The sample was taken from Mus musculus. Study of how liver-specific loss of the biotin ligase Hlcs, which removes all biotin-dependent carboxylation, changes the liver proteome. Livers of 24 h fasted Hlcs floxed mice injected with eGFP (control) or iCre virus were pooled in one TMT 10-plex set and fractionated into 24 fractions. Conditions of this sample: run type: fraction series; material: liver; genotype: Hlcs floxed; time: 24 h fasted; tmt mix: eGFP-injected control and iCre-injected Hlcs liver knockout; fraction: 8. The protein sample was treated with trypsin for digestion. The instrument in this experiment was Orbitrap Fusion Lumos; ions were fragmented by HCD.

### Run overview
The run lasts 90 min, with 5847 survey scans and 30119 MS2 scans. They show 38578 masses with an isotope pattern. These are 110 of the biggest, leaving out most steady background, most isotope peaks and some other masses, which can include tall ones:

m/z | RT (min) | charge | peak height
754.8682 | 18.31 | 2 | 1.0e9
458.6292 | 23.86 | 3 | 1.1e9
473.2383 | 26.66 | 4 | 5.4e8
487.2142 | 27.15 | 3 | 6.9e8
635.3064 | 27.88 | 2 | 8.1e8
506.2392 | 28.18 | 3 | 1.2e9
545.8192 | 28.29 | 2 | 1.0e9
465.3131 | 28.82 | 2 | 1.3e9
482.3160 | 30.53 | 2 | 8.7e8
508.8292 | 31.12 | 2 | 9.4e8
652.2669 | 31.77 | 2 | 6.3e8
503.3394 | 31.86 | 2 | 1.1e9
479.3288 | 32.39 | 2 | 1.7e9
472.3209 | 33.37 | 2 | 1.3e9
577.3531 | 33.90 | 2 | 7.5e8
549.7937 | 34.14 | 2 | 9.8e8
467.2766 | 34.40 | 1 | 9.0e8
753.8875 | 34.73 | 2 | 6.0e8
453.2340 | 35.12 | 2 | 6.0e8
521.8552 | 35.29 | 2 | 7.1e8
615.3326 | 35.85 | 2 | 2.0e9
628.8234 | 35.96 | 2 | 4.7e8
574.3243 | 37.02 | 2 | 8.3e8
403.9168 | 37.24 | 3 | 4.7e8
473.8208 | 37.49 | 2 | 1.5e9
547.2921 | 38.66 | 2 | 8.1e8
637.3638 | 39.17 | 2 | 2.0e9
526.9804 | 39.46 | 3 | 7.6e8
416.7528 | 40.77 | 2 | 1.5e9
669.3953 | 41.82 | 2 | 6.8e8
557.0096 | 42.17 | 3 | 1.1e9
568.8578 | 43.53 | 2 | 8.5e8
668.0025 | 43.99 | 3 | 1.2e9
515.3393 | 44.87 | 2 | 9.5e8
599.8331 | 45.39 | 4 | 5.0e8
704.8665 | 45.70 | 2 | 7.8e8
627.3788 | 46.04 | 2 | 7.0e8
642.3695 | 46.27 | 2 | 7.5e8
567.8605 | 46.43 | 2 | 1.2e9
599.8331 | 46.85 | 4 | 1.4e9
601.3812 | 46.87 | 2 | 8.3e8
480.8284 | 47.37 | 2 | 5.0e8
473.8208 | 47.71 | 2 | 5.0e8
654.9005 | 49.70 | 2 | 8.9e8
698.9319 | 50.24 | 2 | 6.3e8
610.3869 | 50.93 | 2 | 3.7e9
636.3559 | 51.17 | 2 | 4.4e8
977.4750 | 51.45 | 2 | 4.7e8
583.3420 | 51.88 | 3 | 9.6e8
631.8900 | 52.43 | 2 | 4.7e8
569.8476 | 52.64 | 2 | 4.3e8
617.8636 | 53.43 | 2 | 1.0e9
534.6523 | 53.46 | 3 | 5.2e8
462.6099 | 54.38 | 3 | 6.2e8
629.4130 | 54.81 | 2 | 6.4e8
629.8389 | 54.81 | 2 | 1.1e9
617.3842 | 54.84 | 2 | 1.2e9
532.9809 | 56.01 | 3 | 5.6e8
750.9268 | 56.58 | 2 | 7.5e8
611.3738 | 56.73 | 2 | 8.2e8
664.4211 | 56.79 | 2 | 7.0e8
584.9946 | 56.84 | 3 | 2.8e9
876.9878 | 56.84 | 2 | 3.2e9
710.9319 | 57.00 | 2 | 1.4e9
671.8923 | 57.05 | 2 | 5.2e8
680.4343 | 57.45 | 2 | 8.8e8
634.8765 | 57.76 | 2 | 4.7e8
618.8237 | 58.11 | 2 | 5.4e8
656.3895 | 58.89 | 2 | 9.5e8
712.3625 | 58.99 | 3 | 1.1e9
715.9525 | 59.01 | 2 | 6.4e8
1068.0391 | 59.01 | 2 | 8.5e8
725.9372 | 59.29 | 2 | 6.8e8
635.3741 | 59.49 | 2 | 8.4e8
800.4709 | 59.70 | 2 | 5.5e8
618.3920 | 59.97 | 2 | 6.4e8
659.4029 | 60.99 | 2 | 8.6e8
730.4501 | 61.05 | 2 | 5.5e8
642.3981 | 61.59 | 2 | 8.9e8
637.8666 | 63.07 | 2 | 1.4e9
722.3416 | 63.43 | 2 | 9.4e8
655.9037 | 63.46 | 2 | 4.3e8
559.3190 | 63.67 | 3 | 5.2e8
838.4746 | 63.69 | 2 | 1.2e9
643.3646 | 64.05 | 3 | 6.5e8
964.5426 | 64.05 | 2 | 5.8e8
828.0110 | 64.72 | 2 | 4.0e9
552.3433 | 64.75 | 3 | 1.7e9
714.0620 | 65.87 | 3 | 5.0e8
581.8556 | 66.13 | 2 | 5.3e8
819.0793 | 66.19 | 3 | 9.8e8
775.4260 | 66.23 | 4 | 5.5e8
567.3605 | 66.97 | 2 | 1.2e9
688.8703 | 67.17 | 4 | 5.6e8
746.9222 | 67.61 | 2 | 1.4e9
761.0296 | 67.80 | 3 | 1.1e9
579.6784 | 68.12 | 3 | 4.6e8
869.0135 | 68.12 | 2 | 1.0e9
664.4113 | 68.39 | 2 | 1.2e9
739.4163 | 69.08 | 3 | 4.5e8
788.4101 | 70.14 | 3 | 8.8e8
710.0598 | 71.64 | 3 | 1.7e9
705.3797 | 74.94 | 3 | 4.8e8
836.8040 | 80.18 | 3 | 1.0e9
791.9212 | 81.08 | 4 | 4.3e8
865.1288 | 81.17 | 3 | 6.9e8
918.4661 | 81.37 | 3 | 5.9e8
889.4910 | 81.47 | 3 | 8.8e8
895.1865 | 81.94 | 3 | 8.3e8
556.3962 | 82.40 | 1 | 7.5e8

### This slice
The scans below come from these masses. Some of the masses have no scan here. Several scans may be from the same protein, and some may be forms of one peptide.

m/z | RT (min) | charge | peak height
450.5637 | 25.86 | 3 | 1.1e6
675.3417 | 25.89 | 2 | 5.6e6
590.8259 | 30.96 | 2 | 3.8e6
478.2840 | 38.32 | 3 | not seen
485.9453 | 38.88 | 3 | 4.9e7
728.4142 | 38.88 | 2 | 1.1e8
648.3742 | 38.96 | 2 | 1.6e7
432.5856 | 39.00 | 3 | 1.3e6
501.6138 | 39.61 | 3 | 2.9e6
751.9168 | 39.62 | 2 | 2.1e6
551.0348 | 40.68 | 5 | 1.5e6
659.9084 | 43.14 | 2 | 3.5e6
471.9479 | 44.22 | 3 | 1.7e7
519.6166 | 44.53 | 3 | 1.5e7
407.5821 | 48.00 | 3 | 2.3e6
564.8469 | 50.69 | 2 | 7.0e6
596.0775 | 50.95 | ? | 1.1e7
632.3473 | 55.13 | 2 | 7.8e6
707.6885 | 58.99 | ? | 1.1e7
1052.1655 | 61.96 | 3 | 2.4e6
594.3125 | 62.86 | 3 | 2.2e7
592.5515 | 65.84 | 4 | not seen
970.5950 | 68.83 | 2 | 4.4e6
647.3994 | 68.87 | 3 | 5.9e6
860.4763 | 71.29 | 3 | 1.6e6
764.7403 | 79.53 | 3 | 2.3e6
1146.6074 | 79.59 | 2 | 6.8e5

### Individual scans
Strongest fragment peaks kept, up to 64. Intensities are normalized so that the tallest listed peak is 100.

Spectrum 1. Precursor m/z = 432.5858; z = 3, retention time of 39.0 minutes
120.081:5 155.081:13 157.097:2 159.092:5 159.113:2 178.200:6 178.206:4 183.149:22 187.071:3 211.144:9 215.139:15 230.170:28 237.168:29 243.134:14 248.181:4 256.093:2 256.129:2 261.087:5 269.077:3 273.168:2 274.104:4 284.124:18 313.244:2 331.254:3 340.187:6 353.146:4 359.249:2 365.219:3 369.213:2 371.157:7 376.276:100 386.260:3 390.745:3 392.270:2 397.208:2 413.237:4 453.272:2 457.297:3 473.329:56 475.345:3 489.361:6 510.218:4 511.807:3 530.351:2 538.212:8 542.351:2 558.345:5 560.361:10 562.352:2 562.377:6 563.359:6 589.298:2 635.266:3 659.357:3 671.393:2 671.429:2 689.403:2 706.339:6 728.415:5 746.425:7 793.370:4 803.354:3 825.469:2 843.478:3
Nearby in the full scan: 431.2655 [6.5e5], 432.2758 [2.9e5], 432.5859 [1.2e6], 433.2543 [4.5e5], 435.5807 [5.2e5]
Peptide call: IEPIPGESPK[TMT6plex] - 99%
Ions assigned: y1 (376.276), y2 (473.329), y2^2 (237.168), y3 (560.361), y4 (689.403), y5 (746.425), y6 (843.478), b2 (243.134), b3 (340.187), b4 (453.272), y1-NH3 (359.249), y3-H2O (542.351), y4-H2O (671.393), y5-H2O (728.415), y6-H2O (825.469), y6-H2O^2 (413.237), a2 (215.139), internal-PG (155.081), internal-PI-CO (183.149), internal-GE (187.071), internal-PI (211.144), internal-GES-H2O (256.093), internal-GES (274.104), internal-PGE (284.124), internal-PIPG (365.219), internal-PGES (371.157), internal-IPGE (397.208), tag ion (230.170)

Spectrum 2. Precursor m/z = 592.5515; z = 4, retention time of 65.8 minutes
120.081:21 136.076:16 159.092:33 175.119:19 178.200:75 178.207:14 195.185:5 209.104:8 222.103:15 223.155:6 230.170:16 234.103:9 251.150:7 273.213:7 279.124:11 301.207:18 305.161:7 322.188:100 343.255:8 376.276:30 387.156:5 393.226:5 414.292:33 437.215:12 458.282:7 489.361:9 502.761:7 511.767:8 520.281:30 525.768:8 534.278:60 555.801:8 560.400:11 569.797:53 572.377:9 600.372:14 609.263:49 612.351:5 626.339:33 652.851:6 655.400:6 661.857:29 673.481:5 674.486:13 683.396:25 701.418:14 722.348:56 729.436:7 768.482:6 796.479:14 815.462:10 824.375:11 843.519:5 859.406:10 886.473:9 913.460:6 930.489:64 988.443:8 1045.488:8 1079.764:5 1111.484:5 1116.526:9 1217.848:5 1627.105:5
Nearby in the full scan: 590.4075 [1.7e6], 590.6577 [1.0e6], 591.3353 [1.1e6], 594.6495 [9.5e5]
Peptide call: [TMT6plex]-ALWTNDHALAWHLGDDFR - 99%
Ions assigned: y1 (175.119), y2 (322.188), y3 (437.215), y5 (609.263), y6 (722.348), y7 (859.406), y8 (1045.488), y9 (1116.526), b1 (301.207), b2 (414.292), b3 (600.372), b4 (701.418), b5 (815.462), b6 (930.489), b7^2 (534.278), b8^2 (569.797), b9^2 (626.339), b10^2 (661.857), y2-NH3 (305.161), b6-NH3 (913.460), b7-NH3^2 (525.768), b10-H2O^2 (652.851), a1 (273.213), a3 (572.377), internal-HA (209.104), internal-HL-CO (223.155), internal-HL (251.150), internal-HALA (393.226), imm F (120.081), imm W (159.092), tag ion (230.170)

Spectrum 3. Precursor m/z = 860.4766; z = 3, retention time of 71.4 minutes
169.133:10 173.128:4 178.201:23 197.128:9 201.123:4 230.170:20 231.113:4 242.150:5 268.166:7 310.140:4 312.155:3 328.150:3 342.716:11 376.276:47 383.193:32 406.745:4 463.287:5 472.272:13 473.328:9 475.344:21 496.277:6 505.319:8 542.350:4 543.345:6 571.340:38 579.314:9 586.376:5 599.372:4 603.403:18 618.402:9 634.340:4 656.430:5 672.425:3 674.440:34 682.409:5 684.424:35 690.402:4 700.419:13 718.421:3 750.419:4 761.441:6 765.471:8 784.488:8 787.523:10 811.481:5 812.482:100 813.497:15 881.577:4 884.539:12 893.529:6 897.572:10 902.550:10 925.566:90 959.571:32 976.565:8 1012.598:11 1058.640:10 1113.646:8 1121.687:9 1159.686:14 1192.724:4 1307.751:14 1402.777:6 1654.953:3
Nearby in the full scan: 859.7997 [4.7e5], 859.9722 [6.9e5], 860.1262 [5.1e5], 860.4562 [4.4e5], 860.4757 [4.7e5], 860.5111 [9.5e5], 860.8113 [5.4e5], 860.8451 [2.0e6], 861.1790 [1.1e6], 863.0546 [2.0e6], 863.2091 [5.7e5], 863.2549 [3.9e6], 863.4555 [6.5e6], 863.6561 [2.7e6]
Peptide call: [TMT6plex]-ALQGTIAQTPETVM[Oxidation]QFLEK[TMT6plex] - 99%
Ions assigned: y1 (376.276), y2 (505.319), y3 (618.402), y4 (765.471), y5 (893.529), b3 (542.350), b4 (599.372), b5 (700.419), b6 (813.497), b7 (884.539), b8 (1012.598), b9 (1113.646), y6-CH4SO (976.565), y10-CH4SO (1402.777), b5-H2O (682.409), a5 (672.425), tag ion (230.170)

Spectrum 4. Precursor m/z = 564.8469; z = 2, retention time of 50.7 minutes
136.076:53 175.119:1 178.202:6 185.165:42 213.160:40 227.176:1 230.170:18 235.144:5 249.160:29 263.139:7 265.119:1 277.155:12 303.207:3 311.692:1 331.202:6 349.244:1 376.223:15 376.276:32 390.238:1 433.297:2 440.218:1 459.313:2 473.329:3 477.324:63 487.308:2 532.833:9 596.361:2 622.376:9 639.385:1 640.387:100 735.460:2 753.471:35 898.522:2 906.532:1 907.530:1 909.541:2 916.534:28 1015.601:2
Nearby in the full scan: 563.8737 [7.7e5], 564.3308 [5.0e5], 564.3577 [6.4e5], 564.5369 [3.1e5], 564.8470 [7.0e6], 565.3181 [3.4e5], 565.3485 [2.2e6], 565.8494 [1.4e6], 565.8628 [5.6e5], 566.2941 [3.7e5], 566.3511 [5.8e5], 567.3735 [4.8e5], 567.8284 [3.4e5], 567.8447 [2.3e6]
Peptide call: IVYLYTK[TMT6plex] - 99%
Ions assigned: y1 (376.276), y2 (477.324), y3 (640.387), y4 (753.471), y5 (916.534), y6 (1015.601), b2 (213.160), b3 (376.223), y2-H2O (459.313), y3-H2O (622.376), y4-H2O (735.460), y5-H2O (898.522), a2 (185.165), internal-VY-CO (235.144), internal-YL-CO (249.160), internal-VY (263.139), internal-YT (265.119), internal-YL (277.155), internal-YLY (440.218), imm Y (136.076), tag ion (230.170)

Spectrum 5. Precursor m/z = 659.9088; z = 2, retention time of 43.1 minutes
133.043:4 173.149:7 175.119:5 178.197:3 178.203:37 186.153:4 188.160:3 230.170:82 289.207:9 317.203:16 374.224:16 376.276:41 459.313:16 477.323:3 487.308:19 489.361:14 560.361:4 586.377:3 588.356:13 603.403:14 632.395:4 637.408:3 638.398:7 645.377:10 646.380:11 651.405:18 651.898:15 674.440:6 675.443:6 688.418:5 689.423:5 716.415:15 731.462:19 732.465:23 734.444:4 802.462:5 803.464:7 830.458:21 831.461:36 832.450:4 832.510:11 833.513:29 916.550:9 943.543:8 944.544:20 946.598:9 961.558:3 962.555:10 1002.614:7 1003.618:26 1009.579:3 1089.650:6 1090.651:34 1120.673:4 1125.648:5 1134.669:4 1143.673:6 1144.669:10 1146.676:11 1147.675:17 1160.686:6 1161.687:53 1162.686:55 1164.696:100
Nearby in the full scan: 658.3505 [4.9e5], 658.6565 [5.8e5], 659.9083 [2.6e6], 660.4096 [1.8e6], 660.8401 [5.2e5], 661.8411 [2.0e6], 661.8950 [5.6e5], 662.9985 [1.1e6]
Peptide call: [TMT6plex]-SGLTGANLK[TMT6plex] - 95%
Ions assigned: y1 (376.276), y2 (489.361), y3 (603.403), y4 (674.440), y5 (731.462), y6 (832.510), y8 (1002.614), b1 (317.203), b2 (374.224), b3 (487.308), b4 (588.356), b5 (645.377), b6 (716.415), b7 (830.458), b8 (943.543), y3-NH3 (586.377), a1 (289.207), a3 (459.313), a4 (560.361), a6 (688.418), a7 (802.462), tag ion (230.170)

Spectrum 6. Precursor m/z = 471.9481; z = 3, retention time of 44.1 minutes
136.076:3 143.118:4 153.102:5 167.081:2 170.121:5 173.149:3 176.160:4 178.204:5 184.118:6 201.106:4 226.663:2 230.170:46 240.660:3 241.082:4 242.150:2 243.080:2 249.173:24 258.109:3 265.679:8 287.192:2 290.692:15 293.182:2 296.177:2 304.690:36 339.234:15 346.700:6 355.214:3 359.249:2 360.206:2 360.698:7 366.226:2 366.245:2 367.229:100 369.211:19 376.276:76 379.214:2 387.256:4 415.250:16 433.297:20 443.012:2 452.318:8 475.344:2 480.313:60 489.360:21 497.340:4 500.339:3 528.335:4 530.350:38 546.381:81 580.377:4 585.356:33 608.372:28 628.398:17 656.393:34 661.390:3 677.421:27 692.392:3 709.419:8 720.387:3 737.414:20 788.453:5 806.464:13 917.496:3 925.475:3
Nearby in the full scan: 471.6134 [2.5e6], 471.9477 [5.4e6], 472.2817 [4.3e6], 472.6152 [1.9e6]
Peptide call: [TMT6plex]-HLQEMGLK[TMT6plex] - 99%
Ions assigned: y1 (376.276), y2 (489.360), y3 (546.381), y4 (677.421), y5 (806.464), b1 (367.229), b1^2 (184.118), b2 (480.313), b2^2 (240.660), b3 (608.372), b3^2 (304.690), b4 (737.414), b4^2 (369.211), b6 (925.475), y1-NH3 (359.249), y5-H2O (788.453), y6-NH3 (917.496), b3-NH3^2 (296.177), b4-NH3 (720.387), b4-H2O^2 (360.206), b4-NH3^2 (360.698), a1 (339.234), a2 (452.318), a3 (580.377), a4 (709.419), internal-LQ (242.150), internal-QE (258.109), tag ion (230.170)
Apparently also in the isolation window: [TMT6plex]-GQIGAPMPGK[TMT6plex], 3+, precursor 471.95. Ions: b2 (415.250), y2 (433.297), b3 (528.335), y3 (530.350), b4 (585.356), b5 (656.393), y4 (661.390)

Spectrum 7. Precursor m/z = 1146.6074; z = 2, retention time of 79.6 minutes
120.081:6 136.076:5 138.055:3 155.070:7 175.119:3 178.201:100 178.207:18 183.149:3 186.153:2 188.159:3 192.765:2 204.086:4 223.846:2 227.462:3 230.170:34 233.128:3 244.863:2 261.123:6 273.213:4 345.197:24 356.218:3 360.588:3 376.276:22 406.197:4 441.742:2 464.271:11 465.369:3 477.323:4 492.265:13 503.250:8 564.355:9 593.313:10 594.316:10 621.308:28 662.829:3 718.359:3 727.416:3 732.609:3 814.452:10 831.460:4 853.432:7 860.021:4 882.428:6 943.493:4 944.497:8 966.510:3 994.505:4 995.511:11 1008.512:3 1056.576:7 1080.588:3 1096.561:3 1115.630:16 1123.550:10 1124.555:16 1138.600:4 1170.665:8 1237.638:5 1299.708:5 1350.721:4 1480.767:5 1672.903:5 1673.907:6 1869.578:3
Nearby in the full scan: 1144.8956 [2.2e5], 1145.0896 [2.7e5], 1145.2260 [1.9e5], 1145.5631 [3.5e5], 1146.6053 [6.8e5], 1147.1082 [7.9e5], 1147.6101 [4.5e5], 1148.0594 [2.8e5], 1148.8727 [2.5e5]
Peptide call: [TMT6plex]-DFEPYLEILESYSTK[TMT6plex] - 99%
Ions assigned: y1 (376.276), y2 (477.323), y3 (564.355), y4 (727.416), y5 (814.452), y6 (943.493), y7 (1056.576), b1 (345.197), b2 (492.265), b3 (621.308), b4 (718.359), b6 (994.505), b7 (1123.550), a2 (464.271), a3 (593.313), a6 (966.510), internal-LEI (356.218), internal-YLE (406.197), internal-EPYL (503.250), imm F (120.081), imm Y (136.076), tag ion (230.170)

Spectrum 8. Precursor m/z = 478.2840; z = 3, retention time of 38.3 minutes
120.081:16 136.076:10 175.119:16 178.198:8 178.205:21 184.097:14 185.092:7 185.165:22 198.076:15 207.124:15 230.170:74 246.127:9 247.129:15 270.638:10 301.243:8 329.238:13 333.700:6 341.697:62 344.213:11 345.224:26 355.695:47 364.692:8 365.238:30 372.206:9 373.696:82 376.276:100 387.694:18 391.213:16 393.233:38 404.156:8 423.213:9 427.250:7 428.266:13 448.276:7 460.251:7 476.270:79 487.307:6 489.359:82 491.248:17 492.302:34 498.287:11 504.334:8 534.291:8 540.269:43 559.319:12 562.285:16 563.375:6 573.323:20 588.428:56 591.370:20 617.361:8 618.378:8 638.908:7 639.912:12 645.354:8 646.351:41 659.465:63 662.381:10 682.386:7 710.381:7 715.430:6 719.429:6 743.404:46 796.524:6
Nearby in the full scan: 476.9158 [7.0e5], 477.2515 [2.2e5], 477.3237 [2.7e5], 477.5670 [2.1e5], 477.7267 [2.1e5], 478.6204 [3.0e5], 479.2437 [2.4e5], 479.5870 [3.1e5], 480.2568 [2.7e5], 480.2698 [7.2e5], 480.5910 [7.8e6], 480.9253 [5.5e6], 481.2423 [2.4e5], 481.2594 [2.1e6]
Peptide call: [TMT6plex]-YM[Oxidation]PHAVLK[TMT6plex] - 99%
Ions assigned: y1 (376.276), y2 (489.359), y3 (588.428), y4 (659.465), y5 (796.524), b1 (393.233), b2 (540.269), b4^2 (387.694), b5^2 (423.213), b2-CH4SO (476.270), b3-CH4SO (573.323), b4-CH4SO (710.381), a1 (365.238), imm Y (136.076), tag ion (230.170)

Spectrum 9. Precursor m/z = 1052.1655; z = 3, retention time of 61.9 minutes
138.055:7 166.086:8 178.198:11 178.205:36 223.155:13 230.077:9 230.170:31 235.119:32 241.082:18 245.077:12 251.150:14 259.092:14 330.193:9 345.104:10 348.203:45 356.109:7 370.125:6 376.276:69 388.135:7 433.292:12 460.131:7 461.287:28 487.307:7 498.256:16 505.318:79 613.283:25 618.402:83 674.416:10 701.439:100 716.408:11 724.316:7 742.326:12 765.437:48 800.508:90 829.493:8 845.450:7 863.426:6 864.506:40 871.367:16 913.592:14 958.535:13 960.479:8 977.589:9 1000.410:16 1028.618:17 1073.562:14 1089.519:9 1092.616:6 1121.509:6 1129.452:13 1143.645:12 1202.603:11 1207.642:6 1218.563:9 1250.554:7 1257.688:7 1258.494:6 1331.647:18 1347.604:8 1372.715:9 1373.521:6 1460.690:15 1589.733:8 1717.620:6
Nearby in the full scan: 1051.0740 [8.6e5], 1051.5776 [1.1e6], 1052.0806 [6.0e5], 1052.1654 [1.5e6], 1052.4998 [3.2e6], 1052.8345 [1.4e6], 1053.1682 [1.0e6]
Peptide call: IPHIPGTLEDEEEEEDNDDIVM[Oxidation]LEK[TMT6plex] - 99%
Ions assigned: y1 (376.276), y2 (505.318), y3 (618.402), y4 (765.437), y5 (864.506), y6 (977.589), y7 (1092.616), y8 (1207.642), y21^2 (1347.604), b3 (348.203), b4 (461.287), b7 (716.408), b8 (829.493), b9 (958.535), b10 (1073.562), b11 (1202.603), b12 (1331.647), b13 (1460.690), b14 (1589.733), y2-H2O (487.307), y4-CH4SO (701.439), y5-CH4SO (800.508), y6-CH4SO (913.592), y7-CH4SO (1028.618), y8-CH4SO (1143.645), y9-CH4SO (1257.688), y10-CH4SO (1372.715), b3-H2O (330.193), a4 (433.292), internal-HI-CO (223.155), internal-DN (230.077), internal-PH (235.119), internal-EE-H2O (241.082), internal-ED (245.077), internal-HI (251.150), internal-EE (259.092), internal-DND (345.104), internal-EEE-H2O (370.125), internal-EEE (388.135), internal-DNDD (460.131), internal-PGTLE (498.256), internal-PGTLED (613.283), tag ion (230.170)

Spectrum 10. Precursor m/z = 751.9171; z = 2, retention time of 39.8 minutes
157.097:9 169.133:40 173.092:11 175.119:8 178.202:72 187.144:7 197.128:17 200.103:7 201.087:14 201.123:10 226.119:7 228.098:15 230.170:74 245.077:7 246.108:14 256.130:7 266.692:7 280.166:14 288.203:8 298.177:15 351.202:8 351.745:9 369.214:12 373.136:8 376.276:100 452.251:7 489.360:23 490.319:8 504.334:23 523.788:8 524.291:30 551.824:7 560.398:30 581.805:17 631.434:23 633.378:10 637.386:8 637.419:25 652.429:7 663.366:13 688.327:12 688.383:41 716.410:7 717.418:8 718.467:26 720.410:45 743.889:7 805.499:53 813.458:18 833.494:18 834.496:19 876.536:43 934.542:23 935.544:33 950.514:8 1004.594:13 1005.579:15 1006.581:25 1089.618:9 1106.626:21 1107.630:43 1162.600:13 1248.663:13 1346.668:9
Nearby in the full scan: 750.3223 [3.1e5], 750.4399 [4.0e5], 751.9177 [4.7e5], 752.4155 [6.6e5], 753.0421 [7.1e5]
Peptide call: AEPVTATLSEQK[TMT6plex] - 99%
Ions assigned: y1 (376.276), y2 (504.334), y3 (633.378), y4 (720.410), y5 (833.494), y6 (934.542), y7 (1005.579), y8 (1106.626), b2 (201.087), a2 (173.092), internal-PVT-H2O (280.166), internal-PVT (298.177), internal-PVTA (369.214), tag ion (230.170), y5+i (834.496)

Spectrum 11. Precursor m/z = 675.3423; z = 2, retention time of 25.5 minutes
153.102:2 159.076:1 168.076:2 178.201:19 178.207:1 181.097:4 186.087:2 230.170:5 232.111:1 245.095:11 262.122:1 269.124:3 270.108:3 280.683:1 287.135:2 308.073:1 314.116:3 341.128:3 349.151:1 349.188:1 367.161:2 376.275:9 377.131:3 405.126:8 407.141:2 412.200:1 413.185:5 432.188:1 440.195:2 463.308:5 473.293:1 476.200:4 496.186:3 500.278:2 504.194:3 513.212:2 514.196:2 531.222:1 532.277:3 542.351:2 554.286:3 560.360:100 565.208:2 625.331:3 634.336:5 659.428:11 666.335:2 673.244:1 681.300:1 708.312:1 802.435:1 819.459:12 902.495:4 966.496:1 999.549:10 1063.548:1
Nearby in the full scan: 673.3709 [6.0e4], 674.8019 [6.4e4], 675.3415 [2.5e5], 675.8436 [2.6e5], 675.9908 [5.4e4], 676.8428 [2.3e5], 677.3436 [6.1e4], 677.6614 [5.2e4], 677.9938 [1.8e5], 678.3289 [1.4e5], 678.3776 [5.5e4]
Peptide call: QGTPM[Oxidation]C[Carbamidomethyl]VPSK[TMT6plex] - 99%
Ions assigned: y1 (376.275), y2 (463.308), y3 (560.360), y4 (659.428), y5 (819.459), y6 (966.496), y7 (1063.548), y7^2 (532.277), b2 (186.087), b3 (287.135), b5 (531.222), y3-H2O (542.351), y5-NH3 (802.435), y6-CH4SO (902.495), y7-CH4SO (999.549), y7-CH4SO^2 (500.278), b2-H2O (168.076), b3-H2O (269.124), b3-NH3 (270.108), b4-NH3 (367.161), b5-H2O (513.212), b5-NH3 (514.196), b6-H2O (673.244), precursor-H2O^2 (666.335), internal-GT (159.076), internal-PM[Oxidation] (245.095), internal-M[Oxidation]C[Carbamidomethyl] (308.073), internal-PM[Oxidation]C[Carbamidomethyl] (405.126), internal-M[Oxidation]C[Carbamidomethyl]V (407.141), internal-PM[Oxidation]C[Carbamidomethyl]V (504.194), tag ion (230.170)

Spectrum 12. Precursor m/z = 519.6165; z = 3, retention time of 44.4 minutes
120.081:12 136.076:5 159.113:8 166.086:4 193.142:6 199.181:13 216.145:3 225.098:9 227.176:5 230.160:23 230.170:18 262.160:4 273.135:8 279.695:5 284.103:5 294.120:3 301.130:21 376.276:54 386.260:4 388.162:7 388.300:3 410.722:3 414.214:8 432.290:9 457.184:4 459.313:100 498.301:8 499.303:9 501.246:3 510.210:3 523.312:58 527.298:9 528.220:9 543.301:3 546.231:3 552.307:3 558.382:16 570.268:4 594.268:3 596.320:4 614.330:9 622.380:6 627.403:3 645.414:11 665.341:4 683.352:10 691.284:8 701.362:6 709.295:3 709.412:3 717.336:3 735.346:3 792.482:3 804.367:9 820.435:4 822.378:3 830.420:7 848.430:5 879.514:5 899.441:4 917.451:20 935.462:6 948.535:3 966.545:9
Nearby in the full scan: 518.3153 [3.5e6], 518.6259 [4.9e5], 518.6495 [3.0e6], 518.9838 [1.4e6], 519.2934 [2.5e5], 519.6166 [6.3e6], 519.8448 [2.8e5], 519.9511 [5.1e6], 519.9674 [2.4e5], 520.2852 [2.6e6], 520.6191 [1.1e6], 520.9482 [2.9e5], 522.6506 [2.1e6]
Peptide call: ILYHSSFSVM[Oxidation]K[TMT6plex] - 99%
Ions assigned: y1 (376.276), y2 (523.312), y2^2 (262.160), y3 (622.380), y4 (709.412), b2 (227.176), b4 (527.298), b5 (614.330), b6 (701.362), b7 (848.430), b8 (935.462), y2-CH4SO (459.313), y2-CH4SO^2 (230.160), y3-CH4SO (558.382), y4-CH4SO (645.414), y5-CH4SO (792.482), y6-CH4SO (879.514), y7-CH4SO (966.545), b5-H2O (596.320), b6-H2O (683.352), b7-H2O (830.420), b8-H2O (917.451), a2 (199.181), a4 (499.303), a7 (820.435), internal-YHS (388.162), internal-LYH (414.214), internal-LYHS (501.246), imm F (120.081), imm Y (136.076), tag ion (230.170)

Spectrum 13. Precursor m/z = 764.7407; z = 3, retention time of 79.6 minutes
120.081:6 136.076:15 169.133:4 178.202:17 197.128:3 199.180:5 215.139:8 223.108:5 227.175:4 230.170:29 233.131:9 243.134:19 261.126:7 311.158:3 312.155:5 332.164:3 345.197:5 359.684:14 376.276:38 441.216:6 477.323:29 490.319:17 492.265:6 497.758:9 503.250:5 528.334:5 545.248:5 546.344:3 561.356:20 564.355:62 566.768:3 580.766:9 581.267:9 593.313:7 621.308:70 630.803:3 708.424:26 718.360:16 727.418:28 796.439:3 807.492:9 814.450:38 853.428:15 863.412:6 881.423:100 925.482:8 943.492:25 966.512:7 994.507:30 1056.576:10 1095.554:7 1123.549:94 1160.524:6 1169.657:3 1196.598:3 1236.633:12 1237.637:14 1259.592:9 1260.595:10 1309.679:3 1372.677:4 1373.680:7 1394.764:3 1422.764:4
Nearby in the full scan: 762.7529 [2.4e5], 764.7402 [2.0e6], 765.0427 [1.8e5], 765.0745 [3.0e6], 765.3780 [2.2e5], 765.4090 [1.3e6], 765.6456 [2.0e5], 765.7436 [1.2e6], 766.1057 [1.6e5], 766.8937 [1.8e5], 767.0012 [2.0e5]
The same neutral mass as scan 7, in a different charge state and at about the same time. Shared peaks include that scan's b7, y1, y2, y3, y4, y5, y6 and y7.
Peptide call: [TMT6plex]-DFEPYLEILESYSTK[TMT6plex] - 99%
Ions assigned: y1 (376.276), y2 (477.323), y3 (564.355), y4 (727.418), y5 (814.450), y6 (943.492), y7 (1056.576), y8 (1169.657), b1 (345.197), b2 (492.265), b3 (621.308), b4 (718.360), b5 (881.423), b6 (994.507), b7 (1123.549), b8 (1236.633), y3-H2O (546.344), y5-H2O (796.439), y6-H2O (925.482), y10-NH3 (1394.764), b5-H2O (863.412), a3 (593.313), a5 (853.428), a6 (966.512), a7 (1095.554), internal-IL-CO (199.180), internal-LE-CO (215.139), internal-IL (227.175), internal-LE (243.134), internal-EPYL (503.250), imm F (120.081), imm Y (136.076), tag ion (230.170), b8+i (1237.637)

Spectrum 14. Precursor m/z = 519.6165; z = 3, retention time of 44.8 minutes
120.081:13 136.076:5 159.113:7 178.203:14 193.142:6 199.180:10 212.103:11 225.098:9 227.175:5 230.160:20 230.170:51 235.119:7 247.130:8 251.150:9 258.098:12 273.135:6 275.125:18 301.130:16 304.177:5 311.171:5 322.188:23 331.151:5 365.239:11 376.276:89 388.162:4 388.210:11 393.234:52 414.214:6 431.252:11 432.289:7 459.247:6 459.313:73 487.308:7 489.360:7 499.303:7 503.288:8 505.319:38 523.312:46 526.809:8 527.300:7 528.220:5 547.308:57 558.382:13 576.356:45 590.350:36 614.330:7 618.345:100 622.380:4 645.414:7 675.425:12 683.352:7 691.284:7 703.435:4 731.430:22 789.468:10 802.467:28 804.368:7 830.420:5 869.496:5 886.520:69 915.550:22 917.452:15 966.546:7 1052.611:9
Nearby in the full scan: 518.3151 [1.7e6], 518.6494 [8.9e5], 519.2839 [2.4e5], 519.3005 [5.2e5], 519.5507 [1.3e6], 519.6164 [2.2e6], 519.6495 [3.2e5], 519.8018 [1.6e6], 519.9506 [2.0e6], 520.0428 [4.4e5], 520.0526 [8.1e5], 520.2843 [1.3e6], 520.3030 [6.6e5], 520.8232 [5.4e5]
Same precursor as scan 12 and at about the same time. Shared peaks include scan 12's b2, b4, b5, y1, y2 and y3.
Peptide call: ILYHSSFSVM[Oxidation]K[TMT6plex] - 99%
Ions assigned: y1 (376.276), y2 (523.312), y3 (622.380), b2 (227.175), b4 (527.300), b5 (614.330), y2-CH4SO (459.313), y3-CH4SO (558.382), y4-CH4SO (645.414), y7-CH4SO (966.546), b6-H2O (683.352), b7-H2O (830.420), b8-H2O (917.452), a2 (199.180), a4 (499.303), imm F (120.081), imm Y (136.076), tag ion (230.170)

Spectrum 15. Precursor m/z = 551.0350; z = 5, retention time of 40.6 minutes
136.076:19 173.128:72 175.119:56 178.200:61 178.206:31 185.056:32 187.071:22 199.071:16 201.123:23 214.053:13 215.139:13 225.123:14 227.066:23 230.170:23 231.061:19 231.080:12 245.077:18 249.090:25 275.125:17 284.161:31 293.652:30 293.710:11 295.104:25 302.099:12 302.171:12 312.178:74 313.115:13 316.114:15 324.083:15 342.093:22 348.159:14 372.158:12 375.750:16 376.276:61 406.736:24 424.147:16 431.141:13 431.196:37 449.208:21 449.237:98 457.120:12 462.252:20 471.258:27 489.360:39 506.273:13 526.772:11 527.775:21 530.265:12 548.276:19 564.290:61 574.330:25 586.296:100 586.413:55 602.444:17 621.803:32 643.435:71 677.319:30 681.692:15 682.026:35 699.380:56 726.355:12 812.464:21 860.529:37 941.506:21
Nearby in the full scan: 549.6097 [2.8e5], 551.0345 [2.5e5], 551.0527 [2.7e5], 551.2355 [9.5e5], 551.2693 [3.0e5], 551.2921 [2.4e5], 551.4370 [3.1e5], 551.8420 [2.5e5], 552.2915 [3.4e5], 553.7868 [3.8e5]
Peptide call: SLTM[Oxidation]VEDNEDDDEDGEELLHHHR - 99%
Ions assigned: y1 (175.119), y2 (312.178), y3 (449.237), y3^2 (225.123), y4 (586.296), y4^2 (293.652), y5 (699.380), y6 (812.464), y6^2 (406.736), y7 (941.506), y7^2 (471.258), y9^2 (564.290), y10^2 (621.803), b2 (201.123), b3 (302.171), b4 (449.208), b5 (548.276), b6 (677.319), y7-H2O^2 (462.252), y8-H2O^2 (526.772), b3-H2O (284.161), b4-H2O (431.196), b5-H2O (530.265), a2 (173.128), internal-GE (187.071), internal-LT (215.139), internal-ED-H2O (227.066), internal-DD (231.061), internal-TM[Oxidation]-H2O (231.080), internal-ED (245.077), internal-TM[Oxidation] (249.090), internal-HH (275.125), internal-EDG (302.099), internal-GEE (316.114), internal-TM[Oxidation]V (348.159), internal-EDGE (431.141)

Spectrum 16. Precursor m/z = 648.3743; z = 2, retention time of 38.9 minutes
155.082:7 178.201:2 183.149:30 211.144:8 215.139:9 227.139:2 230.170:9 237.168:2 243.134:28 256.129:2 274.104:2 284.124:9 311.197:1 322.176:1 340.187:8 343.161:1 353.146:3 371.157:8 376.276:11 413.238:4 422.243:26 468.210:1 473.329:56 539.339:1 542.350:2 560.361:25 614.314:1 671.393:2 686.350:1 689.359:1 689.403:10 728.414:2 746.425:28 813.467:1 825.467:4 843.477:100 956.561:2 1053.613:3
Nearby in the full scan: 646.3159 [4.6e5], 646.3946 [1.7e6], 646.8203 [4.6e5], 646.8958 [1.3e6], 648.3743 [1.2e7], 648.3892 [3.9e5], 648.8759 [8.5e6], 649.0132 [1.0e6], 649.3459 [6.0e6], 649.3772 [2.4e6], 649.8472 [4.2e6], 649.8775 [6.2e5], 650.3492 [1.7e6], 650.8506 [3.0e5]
The same neutral mass as scan 1, at another charge and at about the same time. The peaks in common include that scan's b2, b3, y1, y2, y3, y4, y5 and y6.
Peptide call: IEPIPGESPK[TMT6plex] - 99%
Ions assigned: y1 (376.276), y2 (473.329), y3 (560.361), y4 (689.403), y5 (746.425), y6 (843.477), y6^2 (422.243), y7 (956.561), y8 (1053.613), b2 (243.134), b3 (340.187), y3-H2O (542.350), y4-H2O (671.393), y5-H2O (728.414), y6-H2O (825.467), y6-H2O^2 (413.238), b3-H2O (322.176), a2 (215.139), internal-PG (155.082), internal-PI-CO (183.149), internal-PI (211.144), internal-GES (274.104), internal-PGE (284.124), internal-PGES (371.157), internal-PGESP (468.210), tag ion (230.170)

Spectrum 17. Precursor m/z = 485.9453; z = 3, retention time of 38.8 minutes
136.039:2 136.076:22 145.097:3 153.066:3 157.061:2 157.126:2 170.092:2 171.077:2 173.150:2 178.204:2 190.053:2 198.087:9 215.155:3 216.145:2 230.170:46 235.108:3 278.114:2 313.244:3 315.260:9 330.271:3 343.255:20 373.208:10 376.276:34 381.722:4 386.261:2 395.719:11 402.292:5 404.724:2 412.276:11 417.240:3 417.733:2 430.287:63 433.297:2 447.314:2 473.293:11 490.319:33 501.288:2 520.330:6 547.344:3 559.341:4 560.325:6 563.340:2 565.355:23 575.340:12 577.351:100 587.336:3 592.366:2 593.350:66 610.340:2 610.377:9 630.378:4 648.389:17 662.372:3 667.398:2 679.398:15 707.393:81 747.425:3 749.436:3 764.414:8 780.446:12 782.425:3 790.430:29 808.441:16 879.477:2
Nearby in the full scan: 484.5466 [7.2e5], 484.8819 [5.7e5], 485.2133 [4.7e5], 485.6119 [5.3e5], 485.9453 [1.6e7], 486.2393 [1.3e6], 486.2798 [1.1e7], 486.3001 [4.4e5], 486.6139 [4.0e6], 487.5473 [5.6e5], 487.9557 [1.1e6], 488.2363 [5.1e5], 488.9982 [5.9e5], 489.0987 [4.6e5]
Peptide call: [TMT6plex]-LSYNTASNK[TMT6plex] - 99%
Ions assigned: y1 (376.276), y2 (490.319), y3 (577.351), y4 (648.389), y5 (749.436), b1 (343.255), b2 (430.287), b3 (593.350), b4 (707.393), b5 (808.441), b6 (879.477), y2-NH3 (473.293), y3-H2O (559.341), y3-NH3 (560.325), y4-H2O (630.378), b2-H2O (412.276), b3-H2O (575.340), b5-H2O (790.430), a1 (315.260), a2 (402.292), a3 (565.355), a4 (679.398), a5 (780.446), internal-YN (278.114), imm Y (136.076), tag ion (230.170)

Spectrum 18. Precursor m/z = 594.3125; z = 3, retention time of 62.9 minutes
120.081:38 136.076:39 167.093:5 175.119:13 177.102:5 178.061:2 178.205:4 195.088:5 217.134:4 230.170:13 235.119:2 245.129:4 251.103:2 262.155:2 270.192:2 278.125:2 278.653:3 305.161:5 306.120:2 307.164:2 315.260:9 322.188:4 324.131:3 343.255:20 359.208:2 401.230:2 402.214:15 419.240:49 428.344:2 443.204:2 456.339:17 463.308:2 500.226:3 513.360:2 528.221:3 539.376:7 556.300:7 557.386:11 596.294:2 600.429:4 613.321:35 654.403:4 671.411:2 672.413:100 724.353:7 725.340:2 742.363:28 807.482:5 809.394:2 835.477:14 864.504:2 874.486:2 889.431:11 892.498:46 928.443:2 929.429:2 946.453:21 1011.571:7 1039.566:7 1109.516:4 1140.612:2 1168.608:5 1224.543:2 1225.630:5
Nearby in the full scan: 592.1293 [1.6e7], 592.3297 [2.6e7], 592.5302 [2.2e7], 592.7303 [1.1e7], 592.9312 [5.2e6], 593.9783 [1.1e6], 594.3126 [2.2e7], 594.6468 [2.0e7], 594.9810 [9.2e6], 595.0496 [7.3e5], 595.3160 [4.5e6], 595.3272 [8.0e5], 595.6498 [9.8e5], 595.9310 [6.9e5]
Peptide call: [TMT6plex]-ILTDYGFEGHPFR - 99%
Ions assigned: y1 (175.119), y2 (322.188), y3 (419.240), y4 (556.300), y4^2 (278.653), y5 (613.321), y5^2 (307.164), y6 (742.363), y7 (889.431), y8 (946.453), y9 (1109.516), y10 (1224.543), b1 (343.255), b2 (456.339), b3 (557.386), b4 (672.413), b5 (835.477), b6 (892.498), b7 (1039.566), b8 (1168.608), b9 (1225.630), y2-NH3 (305.161), y3-H2O (401.230), y3-NH3 (402.214), y5-NH3 (596.294), y6-H2O (724.353), y6-NH3 (725.340), y8-H2O (928.443), y8-NH3 (929.429), b3-H2O (539.376), b4-H2O (654.403), b6-H2O (874.486), a1 (315.260), a2 (428.344), a5 (807.482), a6 (864.504), a7 (1011.571), a8 (1140.612), internal-GH-CO (167.093), internal-GH (195.088), internal-PF-CO (217.134), internal-HP (235.119), internal-PF (245.129), internal-EGH-H2O (306.120), internal-EGH (324.131), imm F (120.081), imm Y (136.076), tag ion (230.170)

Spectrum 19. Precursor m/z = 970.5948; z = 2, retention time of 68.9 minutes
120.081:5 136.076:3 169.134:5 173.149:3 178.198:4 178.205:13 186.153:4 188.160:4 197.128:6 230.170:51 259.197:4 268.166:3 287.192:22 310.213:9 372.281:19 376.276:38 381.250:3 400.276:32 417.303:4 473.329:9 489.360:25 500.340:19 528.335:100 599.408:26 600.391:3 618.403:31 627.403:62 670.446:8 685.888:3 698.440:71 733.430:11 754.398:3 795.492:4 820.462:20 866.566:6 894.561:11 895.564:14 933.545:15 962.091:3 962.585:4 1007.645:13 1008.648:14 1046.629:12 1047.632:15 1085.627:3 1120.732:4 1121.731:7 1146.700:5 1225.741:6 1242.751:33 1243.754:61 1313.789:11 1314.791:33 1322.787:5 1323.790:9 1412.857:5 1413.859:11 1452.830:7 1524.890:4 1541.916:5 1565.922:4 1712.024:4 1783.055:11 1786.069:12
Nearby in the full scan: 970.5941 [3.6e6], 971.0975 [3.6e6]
Peptide call: [TMT6plex]-GLQVAPVLLSDELK[TMT6plex] - 99%
Ions assigned: y1 (376.276), y2 (489.360), y3 (618.403), y4 (733.430), y5 (820.462), y6 (933.545), y7 (1046.629), y9 (1242.751), y10 (1313.789), y11 (1412.857), b1 (287.192), b2 (400.276), b3 (528.335), b4 (627.403), b5 (698.440), b6 (795.492), b7 (894.561), b8 (1007.645), b9 (1120.732), b11 (1322.787), y3-H2O (600.391), a1 (259.197), a2 (372.281), a3 (500.340), a4 (599.408), a5 (670.446), a7 (866.566), precursor-NH3^2 (962.091), internal-PV-CO (169.134), internal-PV (197.128), internal-VAP (268.166), internal-PVL (310.213), internal-APVL (381.250), tag ion (230.170), precursor-NH3^2+i (962.585), b8+i (1008.648), y7+i (1047.632)

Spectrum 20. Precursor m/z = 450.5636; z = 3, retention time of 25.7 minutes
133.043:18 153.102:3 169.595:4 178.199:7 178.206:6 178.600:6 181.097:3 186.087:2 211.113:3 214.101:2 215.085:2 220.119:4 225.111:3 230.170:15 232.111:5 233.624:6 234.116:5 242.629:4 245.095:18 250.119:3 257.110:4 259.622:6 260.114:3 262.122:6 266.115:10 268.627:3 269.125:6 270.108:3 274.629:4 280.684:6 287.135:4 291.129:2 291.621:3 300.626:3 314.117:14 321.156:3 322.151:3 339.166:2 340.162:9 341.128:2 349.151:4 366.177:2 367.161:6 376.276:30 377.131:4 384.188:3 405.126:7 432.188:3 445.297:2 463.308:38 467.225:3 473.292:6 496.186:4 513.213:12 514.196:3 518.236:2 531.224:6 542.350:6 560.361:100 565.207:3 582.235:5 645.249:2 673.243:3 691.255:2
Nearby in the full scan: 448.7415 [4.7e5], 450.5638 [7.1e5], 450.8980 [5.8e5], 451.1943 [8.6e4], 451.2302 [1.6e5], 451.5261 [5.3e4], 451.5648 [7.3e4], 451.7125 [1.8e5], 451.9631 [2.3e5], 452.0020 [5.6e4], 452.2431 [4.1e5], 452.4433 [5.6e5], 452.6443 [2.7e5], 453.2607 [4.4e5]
The same neutral mass as scan 11, in a different charge state and at about the same time. The peaks in common include that scan's b2, b3, b5, y1, y2 and y3.
Peptide call: QGTPM[Oxidation]C[Carbamidomethyl]VPSK[TMT6plex] - 99%
Ions assigned: y1 (376.276), y2 (463.308), y3 (560.361), y3^2 (280.684), b2 (186.087), b3 (287.135), b4 (384.188), b5 (531.224), b6 (691.255), y2-H2O (445.297), y3-H2O (542.350), b3-H2O (269.125), b3-NH3 (270.108), b4-H2O (366.177), b4-NH3 (367.161), b5-CH4SO (467.225), b5-H2O (513.213), b5-NH3 (514.196), b6-H2O (673.243), internal-PM[Oxidation] (245.095), internal-PM[Oxidation]C[Carbamidomethyl] (405.126), imm C(cam) (133.043), tag ion (230.170)

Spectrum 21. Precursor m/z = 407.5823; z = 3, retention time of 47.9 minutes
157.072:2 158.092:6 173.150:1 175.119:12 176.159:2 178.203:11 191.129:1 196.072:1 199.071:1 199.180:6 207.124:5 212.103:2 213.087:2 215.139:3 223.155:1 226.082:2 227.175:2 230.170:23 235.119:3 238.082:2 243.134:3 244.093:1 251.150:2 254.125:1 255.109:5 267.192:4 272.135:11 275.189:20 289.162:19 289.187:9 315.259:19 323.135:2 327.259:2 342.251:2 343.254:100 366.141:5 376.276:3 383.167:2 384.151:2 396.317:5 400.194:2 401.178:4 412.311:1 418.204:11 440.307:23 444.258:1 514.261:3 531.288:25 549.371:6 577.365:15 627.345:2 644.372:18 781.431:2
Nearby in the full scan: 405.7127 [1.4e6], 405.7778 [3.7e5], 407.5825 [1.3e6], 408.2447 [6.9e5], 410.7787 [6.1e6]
Peptide call: [TMT6plex]-LPHLIENR - 99%
Ions assigned: y1 (175.119), y2 (289.162), y3 (418.204), y4 (531.288), y5 (644.372), y6 (781.431), b1 (343.254), b2 (440.307), b3 (577.365), b3^2 (289.187), y1-NH3 (158.092), y2-NH3 (272.135), y3-H2O (400.194), y3-NH3 (401.178), y4-NH3 (514.261), y5-NH3 (627.345), a1 (315.259), a2 (412.311), a3 (549.371), internal-LI-CO (199.180), internal-PH-CO (207.124), internal-IE-CO (215.139), internal-HL-CO (223.155), internal-EN-H2O (226.082), internal-LI (227.175), internal-PH (235.119), internal-IE (243.134), internal-EN (244.093), internal-HL (251.150), tag ion (230.170)

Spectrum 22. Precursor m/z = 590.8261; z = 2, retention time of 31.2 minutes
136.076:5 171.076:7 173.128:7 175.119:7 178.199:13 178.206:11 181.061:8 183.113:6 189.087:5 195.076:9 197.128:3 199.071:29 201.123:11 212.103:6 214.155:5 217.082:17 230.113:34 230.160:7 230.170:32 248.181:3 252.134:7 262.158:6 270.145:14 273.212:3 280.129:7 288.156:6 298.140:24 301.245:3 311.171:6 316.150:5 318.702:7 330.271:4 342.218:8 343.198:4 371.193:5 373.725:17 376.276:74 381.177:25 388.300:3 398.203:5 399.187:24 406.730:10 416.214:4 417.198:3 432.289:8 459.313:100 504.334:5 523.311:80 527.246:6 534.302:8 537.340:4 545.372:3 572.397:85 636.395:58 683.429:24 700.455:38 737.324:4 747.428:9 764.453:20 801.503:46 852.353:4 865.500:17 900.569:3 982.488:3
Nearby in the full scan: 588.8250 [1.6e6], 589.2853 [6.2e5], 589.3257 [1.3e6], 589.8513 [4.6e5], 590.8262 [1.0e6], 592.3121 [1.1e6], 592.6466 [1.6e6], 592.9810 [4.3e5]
Peptide call: ESVTQIM[Oxidation]K[TMT6plex] - 99%
Ions assigned: y1 (376.276), y2 (523.311), y3 (636.395), y4 (764.453), y5 (865.500), b2 (217.082), b3 (316.150), b4 (417.198), y2-CH4SO (459.313), y3-CH4SO (572.397), y4-CH4SO (700.455), y4-NH3 (747.428), y5-CH4SO (801.503), y6-CH4SO (900.569), b2-H2O (199.071), b3-H2O (298.140), b4-H2O (399.187), b5-H2O (527.246), a2 (189.087), a3 (288.156), internal-TQI (343.198), internal-SVTQ (416.214), tag ion (230.170)

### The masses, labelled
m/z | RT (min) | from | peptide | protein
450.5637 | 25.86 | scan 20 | QGTPM[Oxidation]C[Carbamidomethyl]VPSK[TMT6plex] | Eif5b
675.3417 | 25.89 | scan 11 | QGTPM[Oxidation]C[Carbamidomethyl]VPSK[TMT6plex] | Eif5b
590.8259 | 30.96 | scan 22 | ESVTQIM[Oxidation]K[TMT6plex] | Sgpl1
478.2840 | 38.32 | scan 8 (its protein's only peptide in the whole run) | [TMT6plex]-YM[Oxidation]PHAVLK[TMT6plex] | Prpf8 (rests on one peptide)
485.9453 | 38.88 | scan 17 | [TMT6plex]-LSYNTASNK[TMT6plex] | Rpl34
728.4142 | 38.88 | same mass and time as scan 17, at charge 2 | [TMT6plex]-LSYNTASNK[TMT6plex] | Rpl34
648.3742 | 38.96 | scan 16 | IEPIPGESPK[TMT6plex] | Eif5b
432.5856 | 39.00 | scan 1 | IEPIPGESPK[TMT6plex] | Eif5b
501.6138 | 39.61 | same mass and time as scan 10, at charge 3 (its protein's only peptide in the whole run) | AEPVTATLSEQK[TMT6plex] | Nat9 (rests on one peptide)
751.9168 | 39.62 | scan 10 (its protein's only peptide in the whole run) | AEPVTATLSEQK[TMT6plex] | Nat9 (rests on one peptide)
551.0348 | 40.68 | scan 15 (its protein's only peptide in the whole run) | SLTM[Oxidation]VEDNEDDDEDGEELLHHHR | Lmna (rests on one peptide)
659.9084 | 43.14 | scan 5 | [TMT6plex]-SGLTGANLK[TMT6plex] | Gspt1 (or a close relative)
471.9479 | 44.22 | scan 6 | [TMT6plex]-HLQEMGLK[TMT6plex] | Agxt
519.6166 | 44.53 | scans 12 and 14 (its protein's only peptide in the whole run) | ILYHSSFSVM[Oxidation]K[TMT6plex] | Sult1d1 (rests on one peptide)
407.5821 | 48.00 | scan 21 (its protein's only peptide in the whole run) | [TMT6plex]-LPHLIENR | Ido2 (rests on one peptide)
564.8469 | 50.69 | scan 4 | IVYLYTK[TMT6plex] | Rpl34
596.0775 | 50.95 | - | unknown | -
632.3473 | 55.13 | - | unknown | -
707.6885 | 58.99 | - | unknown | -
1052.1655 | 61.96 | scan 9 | IPHIPGTLEDEEEEEDNDDIVM[Oxidation]LEK[TMT6plex] | Lonp2
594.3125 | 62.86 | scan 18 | [TMT6plex]-ILTDYGFEGHPFR | Ndufs3
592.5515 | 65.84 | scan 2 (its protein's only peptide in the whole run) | [TMT6plex]-ALWTNDHALAWHLGDDFR | Susd2 (rests on one peptide)
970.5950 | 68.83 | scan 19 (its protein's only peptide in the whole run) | [TMT6plex]-GLQVAPVLLSDELK[TMT6plex] | Mvd (rests on one peptide)
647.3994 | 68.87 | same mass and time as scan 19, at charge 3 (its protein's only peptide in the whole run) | [TMT6plex]-GLQVAPVLLSDELK[TMT6plex] | Mvd (rests on one peptide)
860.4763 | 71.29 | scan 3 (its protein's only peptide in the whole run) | [TMT6plex]-ALQGTIAQTPETVM[Oxidation]QFLEK[TMT6plex] | Mipep (rests on one peptide)
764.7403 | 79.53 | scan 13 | [TMT6plex]-DFEPYLEILESYSTK[TMT6plex] | Sgpl1
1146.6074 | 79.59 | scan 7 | [TMT6plex]-DFEPYLEILESYSTK[TMT6plex] | Sgpl1

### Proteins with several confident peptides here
- Scans 1, 11, 16 and 20: 2 peptides of Eukaryotic translation initiation factor 5B (Eif5b, Q05D44). These scans cover residues 1117-1126 and 1157-1166 of its 1216 residues.
- Scans 4 and 17: 2 peptides of Large ribosomal subunit protein eL34 (Rpl34, Q9D1R9). These scans cover residues 11-19 and 30-36 of its 117 residues.
- Scans 7, 13 and 22: 2 peptides of Sphingosine-1-phosphate lyase 1 (Sgpl1, Q8R0X7). These scans cover residues 11-25 and 506-513 of its 568 residues.